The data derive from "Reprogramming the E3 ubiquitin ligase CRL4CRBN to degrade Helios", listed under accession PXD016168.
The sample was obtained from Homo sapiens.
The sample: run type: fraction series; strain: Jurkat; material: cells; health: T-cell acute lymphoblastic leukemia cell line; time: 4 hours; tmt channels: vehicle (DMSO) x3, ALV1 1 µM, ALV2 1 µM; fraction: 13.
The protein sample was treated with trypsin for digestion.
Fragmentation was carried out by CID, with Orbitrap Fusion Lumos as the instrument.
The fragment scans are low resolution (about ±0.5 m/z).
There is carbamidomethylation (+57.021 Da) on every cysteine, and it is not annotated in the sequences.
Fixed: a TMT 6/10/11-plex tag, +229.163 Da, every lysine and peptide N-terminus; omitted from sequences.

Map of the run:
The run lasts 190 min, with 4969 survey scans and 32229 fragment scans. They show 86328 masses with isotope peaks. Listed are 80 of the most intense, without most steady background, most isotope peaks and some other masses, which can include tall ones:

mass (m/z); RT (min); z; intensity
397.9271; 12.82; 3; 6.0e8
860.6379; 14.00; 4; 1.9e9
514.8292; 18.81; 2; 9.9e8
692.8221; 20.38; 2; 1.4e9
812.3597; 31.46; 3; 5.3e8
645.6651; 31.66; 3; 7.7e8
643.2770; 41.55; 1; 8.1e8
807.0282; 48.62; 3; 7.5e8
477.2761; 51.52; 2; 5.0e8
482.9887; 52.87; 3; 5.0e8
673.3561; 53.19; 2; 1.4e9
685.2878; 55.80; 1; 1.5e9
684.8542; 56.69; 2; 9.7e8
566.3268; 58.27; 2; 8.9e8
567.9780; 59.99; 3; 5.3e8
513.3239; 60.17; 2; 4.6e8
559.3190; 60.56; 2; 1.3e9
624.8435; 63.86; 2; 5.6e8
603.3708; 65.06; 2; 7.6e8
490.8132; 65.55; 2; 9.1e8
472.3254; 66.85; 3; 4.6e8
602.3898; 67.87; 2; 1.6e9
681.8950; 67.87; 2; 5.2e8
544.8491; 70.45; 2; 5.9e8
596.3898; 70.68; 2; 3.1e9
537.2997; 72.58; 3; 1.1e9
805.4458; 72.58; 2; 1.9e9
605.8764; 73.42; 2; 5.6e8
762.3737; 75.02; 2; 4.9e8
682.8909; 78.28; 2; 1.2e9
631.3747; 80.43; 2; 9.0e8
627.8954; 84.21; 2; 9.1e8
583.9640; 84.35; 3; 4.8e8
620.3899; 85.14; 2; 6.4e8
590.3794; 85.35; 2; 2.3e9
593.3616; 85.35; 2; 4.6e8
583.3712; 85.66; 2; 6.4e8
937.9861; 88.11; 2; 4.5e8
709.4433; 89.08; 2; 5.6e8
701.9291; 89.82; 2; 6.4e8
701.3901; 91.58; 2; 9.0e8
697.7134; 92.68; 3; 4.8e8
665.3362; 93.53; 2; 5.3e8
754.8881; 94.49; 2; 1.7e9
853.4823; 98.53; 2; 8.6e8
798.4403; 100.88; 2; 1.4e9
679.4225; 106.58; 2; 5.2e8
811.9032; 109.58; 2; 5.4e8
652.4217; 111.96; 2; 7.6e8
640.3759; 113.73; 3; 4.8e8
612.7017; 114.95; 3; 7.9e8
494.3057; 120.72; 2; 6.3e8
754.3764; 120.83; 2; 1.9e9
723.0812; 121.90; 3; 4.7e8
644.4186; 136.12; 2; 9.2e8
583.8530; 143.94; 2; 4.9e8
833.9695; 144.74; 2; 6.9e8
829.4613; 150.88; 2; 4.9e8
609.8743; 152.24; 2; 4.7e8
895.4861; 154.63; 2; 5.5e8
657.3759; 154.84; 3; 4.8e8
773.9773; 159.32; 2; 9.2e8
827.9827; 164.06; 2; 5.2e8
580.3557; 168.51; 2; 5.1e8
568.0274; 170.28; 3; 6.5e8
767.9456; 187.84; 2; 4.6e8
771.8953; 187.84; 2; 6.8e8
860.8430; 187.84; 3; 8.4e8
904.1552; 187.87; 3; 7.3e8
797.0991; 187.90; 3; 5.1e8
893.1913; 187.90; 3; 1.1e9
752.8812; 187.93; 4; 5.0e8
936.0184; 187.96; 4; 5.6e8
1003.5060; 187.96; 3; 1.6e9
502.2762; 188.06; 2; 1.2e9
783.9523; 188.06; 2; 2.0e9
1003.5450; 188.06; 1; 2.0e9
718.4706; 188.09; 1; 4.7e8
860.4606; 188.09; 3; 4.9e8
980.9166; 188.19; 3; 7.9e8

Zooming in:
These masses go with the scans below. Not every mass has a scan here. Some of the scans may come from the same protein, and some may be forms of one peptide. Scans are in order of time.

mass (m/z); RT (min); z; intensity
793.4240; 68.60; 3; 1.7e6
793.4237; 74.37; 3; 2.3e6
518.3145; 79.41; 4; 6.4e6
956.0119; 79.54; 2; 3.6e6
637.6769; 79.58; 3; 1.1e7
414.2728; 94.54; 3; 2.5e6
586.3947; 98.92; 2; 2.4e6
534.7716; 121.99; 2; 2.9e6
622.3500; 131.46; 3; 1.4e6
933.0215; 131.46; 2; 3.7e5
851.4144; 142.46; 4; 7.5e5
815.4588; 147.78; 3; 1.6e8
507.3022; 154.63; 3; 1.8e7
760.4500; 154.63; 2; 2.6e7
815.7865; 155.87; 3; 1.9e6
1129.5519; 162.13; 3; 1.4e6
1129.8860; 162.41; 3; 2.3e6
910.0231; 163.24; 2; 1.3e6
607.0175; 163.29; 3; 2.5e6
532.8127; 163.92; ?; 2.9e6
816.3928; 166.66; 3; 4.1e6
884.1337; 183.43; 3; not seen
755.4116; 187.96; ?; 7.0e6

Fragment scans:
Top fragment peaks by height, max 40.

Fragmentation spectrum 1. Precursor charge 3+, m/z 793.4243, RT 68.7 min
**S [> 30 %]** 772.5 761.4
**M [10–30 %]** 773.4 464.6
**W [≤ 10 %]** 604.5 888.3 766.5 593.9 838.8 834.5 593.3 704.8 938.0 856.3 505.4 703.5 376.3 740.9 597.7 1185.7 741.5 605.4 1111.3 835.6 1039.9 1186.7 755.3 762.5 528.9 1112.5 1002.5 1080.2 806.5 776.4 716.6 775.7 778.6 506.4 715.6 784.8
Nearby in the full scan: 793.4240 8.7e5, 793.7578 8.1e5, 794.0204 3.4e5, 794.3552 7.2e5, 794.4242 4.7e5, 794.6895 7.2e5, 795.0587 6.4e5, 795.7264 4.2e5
Ion assignments:
* 376.3 = y1
* 464.6 = b4²⁺
* 505.4 = y2
* 506.4 = y2 M+1
* 528.9 = b5²⁺
* 604.5 = y3
* 605.4 = y3 M+1
* 703.5 = y4
* 715.6 = b2
* 772.5 = b9²⁺
* 834.5 = y5
* 835.6 = y5 M+1
* 1185.7 = b6
* 1186.7 = b6 M+1
Candidate: KQPDEEPM[+15.9949]DMVVEK
Posterior probability: 98%

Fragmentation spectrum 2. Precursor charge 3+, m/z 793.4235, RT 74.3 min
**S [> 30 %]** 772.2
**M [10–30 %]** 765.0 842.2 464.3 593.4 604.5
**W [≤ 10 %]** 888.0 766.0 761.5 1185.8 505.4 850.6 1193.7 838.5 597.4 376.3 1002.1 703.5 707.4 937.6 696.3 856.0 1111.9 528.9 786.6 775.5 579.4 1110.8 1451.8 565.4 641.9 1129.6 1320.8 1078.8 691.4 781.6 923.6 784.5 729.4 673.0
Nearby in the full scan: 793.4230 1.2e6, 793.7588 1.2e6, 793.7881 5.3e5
The same precursor as scan 1, but 6 min later. A modification may sit on another residue here, which would move the fragments between the two sites. The peaks in common include that scan's b4²⁺, b5²⁺, b6, y1, y2, y3 and y4.
Ion assignments:
* 376.3 = y1
* 464.3 = b4²⁺
* 505.4 = y2
* 528.9 = b5²⁺
* 593.4 = b6²⁺
* 597.4 = y8²⁺
* 604.5 = y3
* 641.9 = b7²⁺
* 703.5 = y4
* 707.4 = b8²⁺
* 765.0 = b9²⁺
* 838.5 = b10²⁺
* 850.6 = y5
* 937.6 = b12²⁺
* 1002.1 = b13²⁺
* 1185.8 = b6
* 1193.7 = y8
* 1451.8 = y10
Candidate: KQPDEEPMDM[+15.9949]VVEK
Posterior probability: 99%

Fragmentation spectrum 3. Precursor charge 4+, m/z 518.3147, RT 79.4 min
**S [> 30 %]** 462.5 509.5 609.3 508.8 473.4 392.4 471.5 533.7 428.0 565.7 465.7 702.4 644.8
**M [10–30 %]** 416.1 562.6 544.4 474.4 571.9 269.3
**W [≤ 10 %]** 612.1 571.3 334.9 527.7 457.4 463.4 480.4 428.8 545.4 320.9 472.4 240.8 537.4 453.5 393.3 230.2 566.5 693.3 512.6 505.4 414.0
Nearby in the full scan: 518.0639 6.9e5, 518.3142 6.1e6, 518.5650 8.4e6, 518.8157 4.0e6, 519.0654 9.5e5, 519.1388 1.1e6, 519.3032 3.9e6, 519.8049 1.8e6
Ion assignments:
* 240.8 = b2²⁺
* 269.3 = b3²⁺
* 334.9 = b4²⁺
* 392.4 = b5²⁺
* 416.1 = y3²⁺
* 428.0 = b6²⁺
* 471.5 = b7²⁺
* 473.4 = y2
* 474.4 = y2 M+1
* 480.4 = b2
* 508.8 = y5²⁺
* 527.7 = b8²⁺
* 533.7 = b11³⁺
* 537.4 = b3
* 562.6 = b9-H2O²⁺
* 565.7 = y6²⁺ or b12³⁺
* 571.3 = b9²⁺
* 609.3 = y7²⁺
* 612.1 = b10-H2O²⁺
* 644.8 = y8²⁺
* 702.4 = y9²⁺
Candidate: IHGMDASISVKPK
Posterior probability: 99%

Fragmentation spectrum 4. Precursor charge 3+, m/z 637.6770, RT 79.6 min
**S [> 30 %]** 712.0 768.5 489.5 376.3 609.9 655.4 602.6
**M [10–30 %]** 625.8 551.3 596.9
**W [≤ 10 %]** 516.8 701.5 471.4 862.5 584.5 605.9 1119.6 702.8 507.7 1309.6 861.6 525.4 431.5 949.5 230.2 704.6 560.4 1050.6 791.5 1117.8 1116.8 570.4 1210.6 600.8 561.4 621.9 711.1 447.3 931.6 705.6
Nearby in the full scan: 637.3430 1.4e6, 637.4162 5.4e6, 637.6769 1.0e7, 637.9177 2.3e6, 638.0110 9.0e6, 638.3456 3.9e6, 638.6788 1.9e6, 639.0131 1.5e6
Ion assignments:
* 376.3 = y1
* 431.5 = y5²⁺
* 471.4 = y2-H2O
* 489.5 = y2
* 525.4 = y7²⁺
* 584.5 = y3-H2O
* 596.9 = b9-H2O²⁺
* 602.6 = y3
* 605.9 = b9²⁺
* 625.8 = y9²⁺
* 655.4 = b10²⁺
* 701.5 = y4
* 702.8 = b11-H2O²⁺
* 712.0 = b11²⁺
* 768.5 = b12²⁺
* 791.5 = b5
* 861.6 = y5
* 862.5 = b6
* 931.6 = b7-H2O
* 949.5 = b7
* 1050.6 = b8
* 1210.6 = b9
* 1309.6 = b10
Candidate: TEDSEASTCVIIK
Posterior probability: 99%

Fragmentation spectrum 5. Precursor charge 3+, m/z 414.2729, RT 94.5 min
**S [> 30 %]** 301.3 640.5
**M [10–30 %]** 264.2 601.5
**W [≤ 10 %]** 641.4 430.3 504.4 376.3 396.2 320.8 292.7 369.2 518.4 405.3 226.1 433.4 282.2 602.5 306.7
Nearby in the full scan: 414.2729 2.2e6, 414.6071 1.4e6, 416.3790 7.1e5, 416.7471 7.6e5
Ion assignments:
* 264.2 = b3²⁺
* 301.3 = y3²⁺
* 320.8 = b4²⁺
* 369.2 = b5²⁺
* 376.3 = y1
* 430.3 = b2
* 504.4 = y2
* 601.5 = y3
* 602.5 = y3 M+1
* 640.5 = b4
* 641.4 = b4 M+1
Candidate: SIPLPQK
Posterior probability: 85%
Next best: SIPIPQK (10%)

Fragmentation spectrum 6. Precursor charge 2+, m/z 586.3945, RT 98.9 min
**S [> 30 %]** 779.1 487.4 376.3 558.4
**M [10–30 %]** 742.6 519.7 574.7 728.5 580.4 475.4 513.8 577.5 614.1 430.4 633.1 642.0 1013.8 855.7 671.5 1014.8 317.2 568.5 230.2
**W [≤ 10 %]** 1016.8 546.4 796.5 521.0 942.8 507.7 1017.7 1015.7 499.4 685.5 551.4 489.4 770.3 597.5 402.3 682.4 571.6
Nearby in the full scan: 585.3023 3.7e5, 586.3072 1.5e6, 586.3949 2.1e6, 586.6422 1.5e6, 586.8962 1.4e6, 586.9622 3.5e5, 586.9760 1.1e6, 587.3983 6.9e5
Ion assignments:
* 317.2 = b1
* 376.3 = y1
* 402.3 = a2
* 430.4 = b2
* 487.4 = b3
* 489.4 = y2
* 558.4 = a4
* 568.5 = y3-H2O or b4-H2O
* 577.5 = prec-H2O²⁺
* 685.5 = y4
* 742.6 = y5
* 796.5 = b6
* 855.7 = y6
Candidate: SIGVPIK
Posterior probability: 98%

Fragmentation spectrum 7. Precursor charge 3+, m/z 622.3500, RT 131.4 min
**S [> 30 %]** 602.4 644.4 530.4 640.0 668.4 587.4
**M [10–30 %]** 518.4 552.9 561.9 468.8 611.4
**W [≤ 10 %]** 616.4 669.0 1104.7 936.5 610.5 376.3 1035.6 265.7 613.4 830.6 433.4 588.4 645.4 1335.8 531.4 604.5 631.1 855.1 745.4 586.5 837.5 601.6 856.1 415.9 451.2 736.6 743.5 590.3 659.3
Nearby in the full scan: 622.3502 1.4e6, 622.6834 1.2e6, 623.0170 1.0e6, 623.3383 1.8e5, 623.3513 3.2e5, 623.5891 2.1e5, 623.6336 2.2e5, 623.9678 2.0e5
Ion assignments:
* 265.7 = y3²⁺
* 376.3 = y1
* 415.9 = y7²⁺
* 433.4 = y2
* 468.8 = b7²⁺
* 518.4 = b8²⁺
* 530.4 = y3
* 531.4 = y3 M+1
* 552.9 = b9-H2O²⁺
* 561.9 = b9²⁺
* 587.4 = y4
* 588.4 = y4 M+1
* 602.4 = b10-H2O²⁺
* 611.4 = b10²⁺
* 616.4 = prec-H2O³⁺
* 640.0 = b11²⁺
* 644.4 = y5
* 645.4 = y5 M+1
* 668.4 = b12²⁺
* 736.6 = b14-H2O²⁺
* 743.5 = y6
* 745.4 = b14²⁺
* 830.6 = y7
* 837.5 = b6
* 936.5 = b7
* 1035.6 = b8
* 1104.7 = b9-H2O
* 1335.8 = b12
Candidate: GSFGMQVVSVGGPGK
Posterior probability: 99%

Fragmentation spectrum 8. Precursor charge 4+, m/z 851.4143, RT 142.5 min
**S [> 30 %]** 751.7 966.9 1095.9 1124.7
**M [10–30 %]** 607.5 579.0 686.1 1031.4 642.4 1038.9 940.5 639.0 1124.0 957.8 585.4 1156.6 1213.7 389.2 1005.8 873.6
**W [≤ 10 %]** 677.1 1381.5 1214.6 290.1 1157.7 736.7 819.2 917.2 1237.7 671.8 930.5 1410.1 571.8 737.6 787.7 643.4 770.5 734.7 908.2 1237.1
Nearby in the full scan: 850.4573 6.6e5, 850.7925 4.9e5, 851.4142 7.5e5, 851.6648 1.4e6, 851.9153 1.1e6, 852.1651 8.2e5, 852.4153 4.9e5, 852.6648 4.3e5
Ion assignments:
* 290.1 = y2
* 389.2 = y3
* 579.0 = y10²⁺
* 585.4 = y5
* 607.5 = y11²⁺
* 642.4 = y6
* 643.4 = y6 M+1
* 671.8 = y12²⁺
* 677.1 = b11-H2O²⁺
* 686.1 = b11²⁺
* 736.7 = y13²⁺
* 751.7 = b12²⁺
* 770.5 = y7
* 873.6 = b14²⁺
* 908.2 = b15-H2O²⁺
* 917.2 = b15²⁺
* 930.5 = y8
* 957.8 = b16-H2O²⁺
* 966.9 = b16²⁺
* 1031.4 = b17²⁺
* 1095.9 = b18²⁺
* 1124.0 = b19²⁺
* 1156.6 = y10
* 1157.7 = y10 M+1
* 1213.7 = y11
* 1214.6 = y11 M+1
* 1237.1 = b21²⁺
* 1381.5 = b23²⁺
* 1410.1 = b24²⁺
Candidate: TSVVFHQLGTAMPM[+15.9949]SVEEGPECQGPVVDR
Posterior probability: 80%
Next best: TSVVFHQLGTAM[+15.9949]PMSVEEGPECQGPVVDR (20%)

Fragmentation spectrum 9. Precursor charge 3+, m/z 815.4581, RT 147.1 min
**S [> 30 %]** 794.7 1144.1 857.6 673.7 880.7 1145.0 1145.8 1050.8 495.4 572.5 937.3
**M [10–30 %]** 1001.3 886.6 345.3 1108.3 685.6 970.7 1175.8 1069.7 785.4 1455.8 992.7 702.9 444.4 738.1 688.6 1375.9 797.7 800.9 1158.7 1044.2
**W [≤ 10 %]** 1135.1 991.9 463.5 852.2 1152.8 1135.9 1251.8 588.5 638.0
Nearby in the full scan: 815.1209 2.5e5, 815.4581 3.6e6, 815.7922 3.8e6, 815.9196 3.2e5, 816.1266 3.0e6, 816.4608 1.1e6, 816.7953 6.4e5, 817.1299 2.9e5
Ion assignments:
* 345.3 = b1
* 444.4 = b2
* 463.5 = y2
* 495.4 = y6²⁺
* 572.5 = b3
* 588.5 = y8²⁺
* 638.0 = y9²⁺
* 673.7 = y4
* 685.6 = b4
* 688.6 = y10²⁺
* 738.1 = y11²⁺
* 794.7 = y12²⁺
* 852.2 = y13²⁺
* 857.6 = b6
* 880.7 = y14²⁺
* 886.6 = b14²⁺
* 937.3 = y15²⁺
* 970.7 = b7
* 991.9 = b16²⁺
* 1001.3 = y16²⁺
* 1050.8 = y17²⁺
* 1069.7 = b8
* 1152.8 = b9-H2O
* 1158.7 = y8-NH3
* 1175.8 = y8
* 1251.8 = b10-H2O
* 1375.9 = y10
* 1455.8 = b12
Candidate: DVQIGDIVTVGECRPLSK
Posterior probability: 99%

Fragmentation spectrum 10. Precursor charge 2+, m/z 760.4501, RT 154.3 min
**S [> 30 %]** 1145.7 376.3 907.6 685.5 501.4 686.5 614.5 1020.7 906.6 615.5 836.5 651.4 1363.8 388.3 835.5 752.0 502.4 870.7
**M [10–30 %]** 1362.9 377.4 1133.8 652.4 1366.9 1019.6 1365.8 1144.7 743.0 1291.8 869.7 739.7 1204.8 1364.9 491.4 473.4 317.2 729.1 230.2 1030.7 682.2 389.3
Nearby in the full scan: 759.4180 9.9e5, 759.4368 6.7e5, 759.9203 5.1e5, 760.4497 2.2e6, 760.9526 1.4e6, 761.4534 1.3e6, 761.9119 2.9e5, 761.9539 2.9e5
Ion assignments:
* 317.2 = b1
* 376.3 = y1
* 377.4 = y1 M+1
* 388.3 = b2
* 389.3 = b2 M+1
* 473.4 = a3 or y2-H2O
* 491.4 = y2
* 501.4 = b3
* 614.5 = b4
* 651.4 = y3
* 685.5 = b5
* 835.5 = y5
* 869.7 = b7
* 906.6 = y6
* 1019.6 = y7
* 1144.7 = b9
Candidate: SALIAALCDK
Posterior probability: 99%

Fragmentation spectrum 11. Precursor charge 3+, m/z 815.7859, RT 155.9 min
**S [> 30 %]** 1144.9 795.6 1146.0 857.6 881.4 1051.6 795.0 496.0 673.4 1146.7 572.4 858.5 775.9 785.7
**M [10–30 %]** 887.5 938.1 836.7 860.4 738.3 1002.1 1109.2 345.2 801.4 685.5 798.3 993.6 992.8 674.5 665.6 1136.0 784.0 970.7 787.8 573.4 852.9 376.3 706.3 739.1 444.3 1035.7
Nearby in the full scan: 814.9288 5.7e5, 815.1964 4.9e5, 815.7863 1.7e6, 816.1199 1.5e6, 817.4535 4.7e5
Ion assignments: no ion series assigned
Candidate: not identified

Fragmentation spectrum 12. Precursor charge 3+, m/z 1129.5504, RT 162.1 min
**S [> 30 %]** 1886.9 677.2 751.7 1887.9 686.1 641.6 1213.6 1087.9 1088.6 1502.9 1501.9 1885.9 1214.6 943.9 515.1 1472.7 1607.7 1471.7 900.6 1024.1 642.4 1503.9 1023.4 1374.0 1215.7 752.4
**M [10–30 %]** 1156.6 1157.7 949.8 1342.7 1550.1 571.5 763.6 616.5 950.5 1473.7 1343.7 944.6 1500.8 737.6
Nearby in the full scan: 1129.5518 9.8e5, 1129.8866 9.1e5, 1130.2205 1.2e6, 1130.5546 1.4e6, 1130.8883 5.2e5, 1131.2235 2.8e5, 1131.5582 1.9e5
Ion assignments:
* 515.1 = b7²⁺
* 571.5 = b8²⁺
* 616.5 = b4
* 642.4 = y6
* 686.1 = b11²⁺
* 751.7 = b12²⁺
* 752.4 = y7-H2O
* 763.6 = b5
* 900.6 = b6
* 943.9 = y17²⁺
* 949.8 = b16-H2O²⁺
* 1023.4 = b17²⁺
* 1087.9 = b18²⁺
* 1156.6 = y10
* 1213.6 = y11
* 1214.6 = y11 M+1
* 1342.7 = y12
* 1343.7 = y12 M+1
* 1471.7 = y13
* 1501.9 = b12
* 1502.9 = b12 M+1
* 1885.9 = y17
Candidate: TSVVFHQLGTAMPMSVEEGPECQGPVVDR
Posterior probability: 90%

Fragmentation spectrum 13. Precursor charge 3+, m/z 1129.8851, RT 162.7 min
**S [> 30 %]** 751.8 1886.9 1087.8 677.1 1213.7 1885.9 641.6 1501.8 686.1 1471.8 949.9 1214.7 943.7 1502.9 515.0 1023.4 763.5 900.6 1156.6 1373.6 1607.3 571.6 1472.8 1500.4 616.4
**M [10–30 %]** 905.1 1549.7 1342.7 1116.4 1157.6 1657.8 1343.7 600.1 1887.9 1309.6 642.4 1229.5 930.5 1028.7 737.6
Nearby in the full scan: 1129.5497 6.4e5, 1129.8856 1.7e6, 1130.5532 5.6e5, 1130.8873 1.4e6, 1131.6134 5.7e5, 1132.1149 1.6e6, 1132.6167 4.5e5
Ion assignments:
* 515.0 = b7²⁺
* 571.6 = b8²⁺
* 600.1 = b9²⁺
* 616.4 = b4
* 642.4 = y6
* 686.1 = b11²⁺
* 751.8 = b12²⁺
* 763.5 = b5
* 900.6 = b6
* 930.5 = y8
* 943.7 = y17²⁺
* 1023.4 = b17²⁺
* 1028.7 = b7
* 1087.8 = b18²⁺
* 1116.4 = b19²⁺
* 1156.6 = y10
* 1157.6 = y10 M+1
* 1213.7 = y11
* 1214.7 = y11 M+1
* 1229.5 = b21²⁺
* 1309.6 = b22²⁺
* 1342.7 = y12
* 1343.7 = y12 M+1
* 1373.6 = b23²⁺
* 1471.8 = y13
* 1472.8 = y13 M+1
* 1501.8 = b12
* 1502.9 = b12 M+1
* 1549.7 = b27²⁺
* 1607.3 = b28²⁺
* 1657.8 = y15
* 1885.9 = y17
* 1886.9 = y17 M+1
Candidate: TSVVFHQLGTAMPMSVEEGPECQGPVVDR selected as M+1
Posterior probability: 55%
Next best: TSVVFHQ[+0.9840]LGTAMPMSVEEGPECQGPVVDR (45%)

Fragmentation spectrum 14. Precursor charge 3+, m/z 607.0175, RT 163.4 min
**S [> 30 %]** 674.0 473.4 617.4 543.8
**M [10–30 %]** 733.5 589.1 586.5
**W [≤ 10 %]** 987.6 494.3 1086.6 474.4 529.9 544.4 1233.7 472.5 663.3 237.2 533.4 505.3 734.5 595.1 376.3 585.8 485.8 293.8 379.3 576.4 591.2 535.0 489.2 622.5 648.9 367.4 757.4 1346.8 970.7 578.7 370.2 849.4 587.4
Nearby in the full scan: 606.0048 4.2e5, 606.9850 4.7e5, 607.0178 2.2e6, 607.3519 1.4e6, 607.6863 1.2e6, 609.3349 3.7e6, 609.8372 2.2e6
Ion assignments:
* 237.2 = y2²⁺
* 293.8 = y3²⁺
* 376.3 = y1
* 379.3 = b5²⁺
* 473.4 = y2
* 494.3 = b7²⁺
* 543.8 = b8²⁺
* 586.5 = y3
* 587.4 = y3 M+1
* 617.4 = b9²⁺
* 674.0 = b10²⁺
* 733.5 = y4
* 734.5 = y4 M+1
* 987.6 = b7
* 1086.6 = b8
* 1233.7 = b9
* 1346.8 = b10
Candidate: VNNSIDDVFLPK
Posterior probability: 99%

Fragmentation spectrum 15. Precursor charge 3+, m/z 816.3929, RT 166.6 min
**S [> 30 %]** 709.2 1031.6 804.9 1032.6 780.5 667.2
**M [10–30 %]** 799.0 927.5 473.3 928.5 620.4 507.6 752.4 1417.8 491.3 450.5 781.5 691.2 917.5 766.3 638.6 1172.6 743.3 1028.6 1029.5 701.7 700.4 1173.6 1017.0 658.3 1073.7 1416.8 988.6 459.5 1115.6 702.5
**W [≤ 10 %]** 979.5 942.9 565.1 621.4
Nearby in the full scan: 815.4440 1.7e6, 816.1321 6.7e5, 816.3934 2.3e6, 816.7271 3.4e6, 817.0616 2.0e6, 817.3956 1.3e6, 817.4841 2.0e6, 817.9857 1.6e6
Ion assignments:
* 459.5 = b7²⁺
* 473.3 = y4
* 491.3 = b3
* 565.1 = b9²⁺
* 620.4 = y5
* 621.4 = y5 M+1
* 638.6 = b10²⁺
* 667.2 = b11²⁺
* 709.2 = y12²⁺
* 766.3 = y13²⁺
* 780.5 = y6
* 781.5 = y6 M+1
* 917.5 = b7
* 927.5 = y7
* 928.5 = y7 M+1
* 1028.6 = y8
* 1031.6 = b8
* 1032.6 = b8 M+1
* 1115.6 = y9
* 1172.6 = y10
* 1173.6 = y10 M+1
* 1416.8 = y12
Candidate: SSSPNNTNPFGSTFCFGLQR
Posterior probability: 99%

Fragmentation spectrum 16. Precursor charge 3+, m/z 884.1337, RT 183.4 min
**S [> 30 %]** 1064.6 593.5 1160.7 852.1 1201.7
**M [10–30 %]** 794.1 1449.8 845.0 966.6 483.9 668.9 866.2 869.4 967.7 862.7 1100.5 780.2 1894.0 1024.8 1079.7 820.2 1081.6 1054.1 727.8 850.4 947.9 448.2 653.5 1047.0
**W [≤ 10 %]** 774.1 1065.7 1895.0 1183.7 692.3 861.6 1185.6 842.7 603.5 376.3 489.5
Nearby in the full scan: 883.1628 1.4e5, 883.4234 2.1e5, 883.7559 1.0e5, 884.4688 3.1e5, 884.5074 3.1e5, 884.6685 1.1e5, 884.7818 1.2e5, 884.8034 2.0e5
Ion assignments:
* 483.9 = b7²⁺
* 653.5 = b4
* 668.9 = b10²⁺
* 794.1 = b12²⁺
* 842.7 = b13²⁺
* 966.6 = b7
* 1054.1 = b16²⁺
* 1064.6 = y9
* 1065.7 = y9 M+1
* 1079.7 = b8
* 1160.7 = y20²⁺
* 1201.7 = y10
* 1449.8 = b11
Candidate: TPPQLEALQELHPYMEGAQLR
Posterior probability: 90%

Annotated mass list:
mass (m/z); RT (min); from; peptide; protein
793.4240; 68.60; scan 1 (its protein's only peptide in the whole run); KQPDEEPM[+15.9949]DMVVEK; OGA (rests on one peptide)
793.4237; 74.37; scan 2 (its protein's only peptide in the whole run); KQPDEEPMDM[+15.9949]VVEK; OGA (rests on one peptide)
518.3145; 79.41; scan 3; IHGMDASISVKPK; VPS13C
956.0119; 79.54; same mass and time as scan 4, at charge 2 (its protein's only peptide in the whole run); TEDSEASTCVIIK; PREPL (rests on one peptide)
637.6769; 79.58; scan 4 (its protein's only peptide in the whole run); TEDSEASTCVIIK; PREPL (rests on one peptide)
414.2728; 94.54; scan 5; SIPLPQK; VPS13C (or a close relative)
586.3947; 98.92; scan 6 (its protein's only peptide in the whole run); SIGVPIK; SNRPD3 (rests on one peptide)
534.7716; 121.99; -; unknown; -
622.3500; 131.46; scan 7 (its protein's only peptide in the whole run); GSFGMQVVSVGGPGK; FAM120C (rests on one peptide)
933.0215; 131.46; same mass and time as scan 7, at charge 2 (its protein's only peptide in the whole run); GSFGMQVVSVGGPGK; FAM120C (rests on one peptide)
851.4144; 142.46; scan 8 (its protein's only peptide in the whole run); TSVVFHQLGTAMPM[+15.9949]SVEEGPECQGPVVDR (site uncertain); POLR1H (rests on one peptide)
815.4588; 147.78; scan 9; DVQIGDIVTVGECRPLSK; RPS11
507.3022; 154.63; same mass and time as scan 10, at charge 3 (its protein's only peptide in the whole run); SALIAALCDK; IRGQ (rests on one peptide)
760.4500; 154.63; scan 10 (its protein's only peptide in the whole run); SALIAALCDK; IRGQ (rests on one peptide)
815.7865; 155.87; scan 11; unknown; -
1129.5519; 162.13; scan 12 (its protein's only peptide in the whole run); TSVVFHQLGTAMPMSVEEGPECQGPVVDR; POLR1H (rests on one peptide)
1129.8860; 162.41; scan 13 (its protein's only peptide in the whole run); TSVVFHQLGTAMPMSVEEGPECQGPVVDR selected as M+1 (uncertain); POLR1H (rests on one peptide)
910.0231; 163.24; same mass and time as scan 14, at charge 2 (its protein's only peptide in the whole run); VNNSIDDVFLPK; FAM193A (or a close relative) (rests on one peptide)
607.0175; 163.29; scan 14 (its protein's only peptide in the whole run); VNNSIDDVFLPK; FAM193A (or a close relative) (rests on one peptide)
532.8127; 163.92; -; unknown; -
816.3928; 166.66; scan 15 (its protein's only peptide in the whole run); SSSPNNTNPFGSTFCFGLQR; PHAF1 (rests on one peptide)
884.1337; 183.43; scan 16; TPPQLEALQELHPYMEGAQLR; URB1
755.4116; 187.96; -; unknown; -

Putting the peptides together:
- Scans 3 and 5: 2 peptides of Intermembrane lipid transfer protein VPS13C (VPS13C, Q709C8). These scans cover residues 831-837 and 1624-1636 of its 3753 residues. 1 of the peptides could also come from a close relative.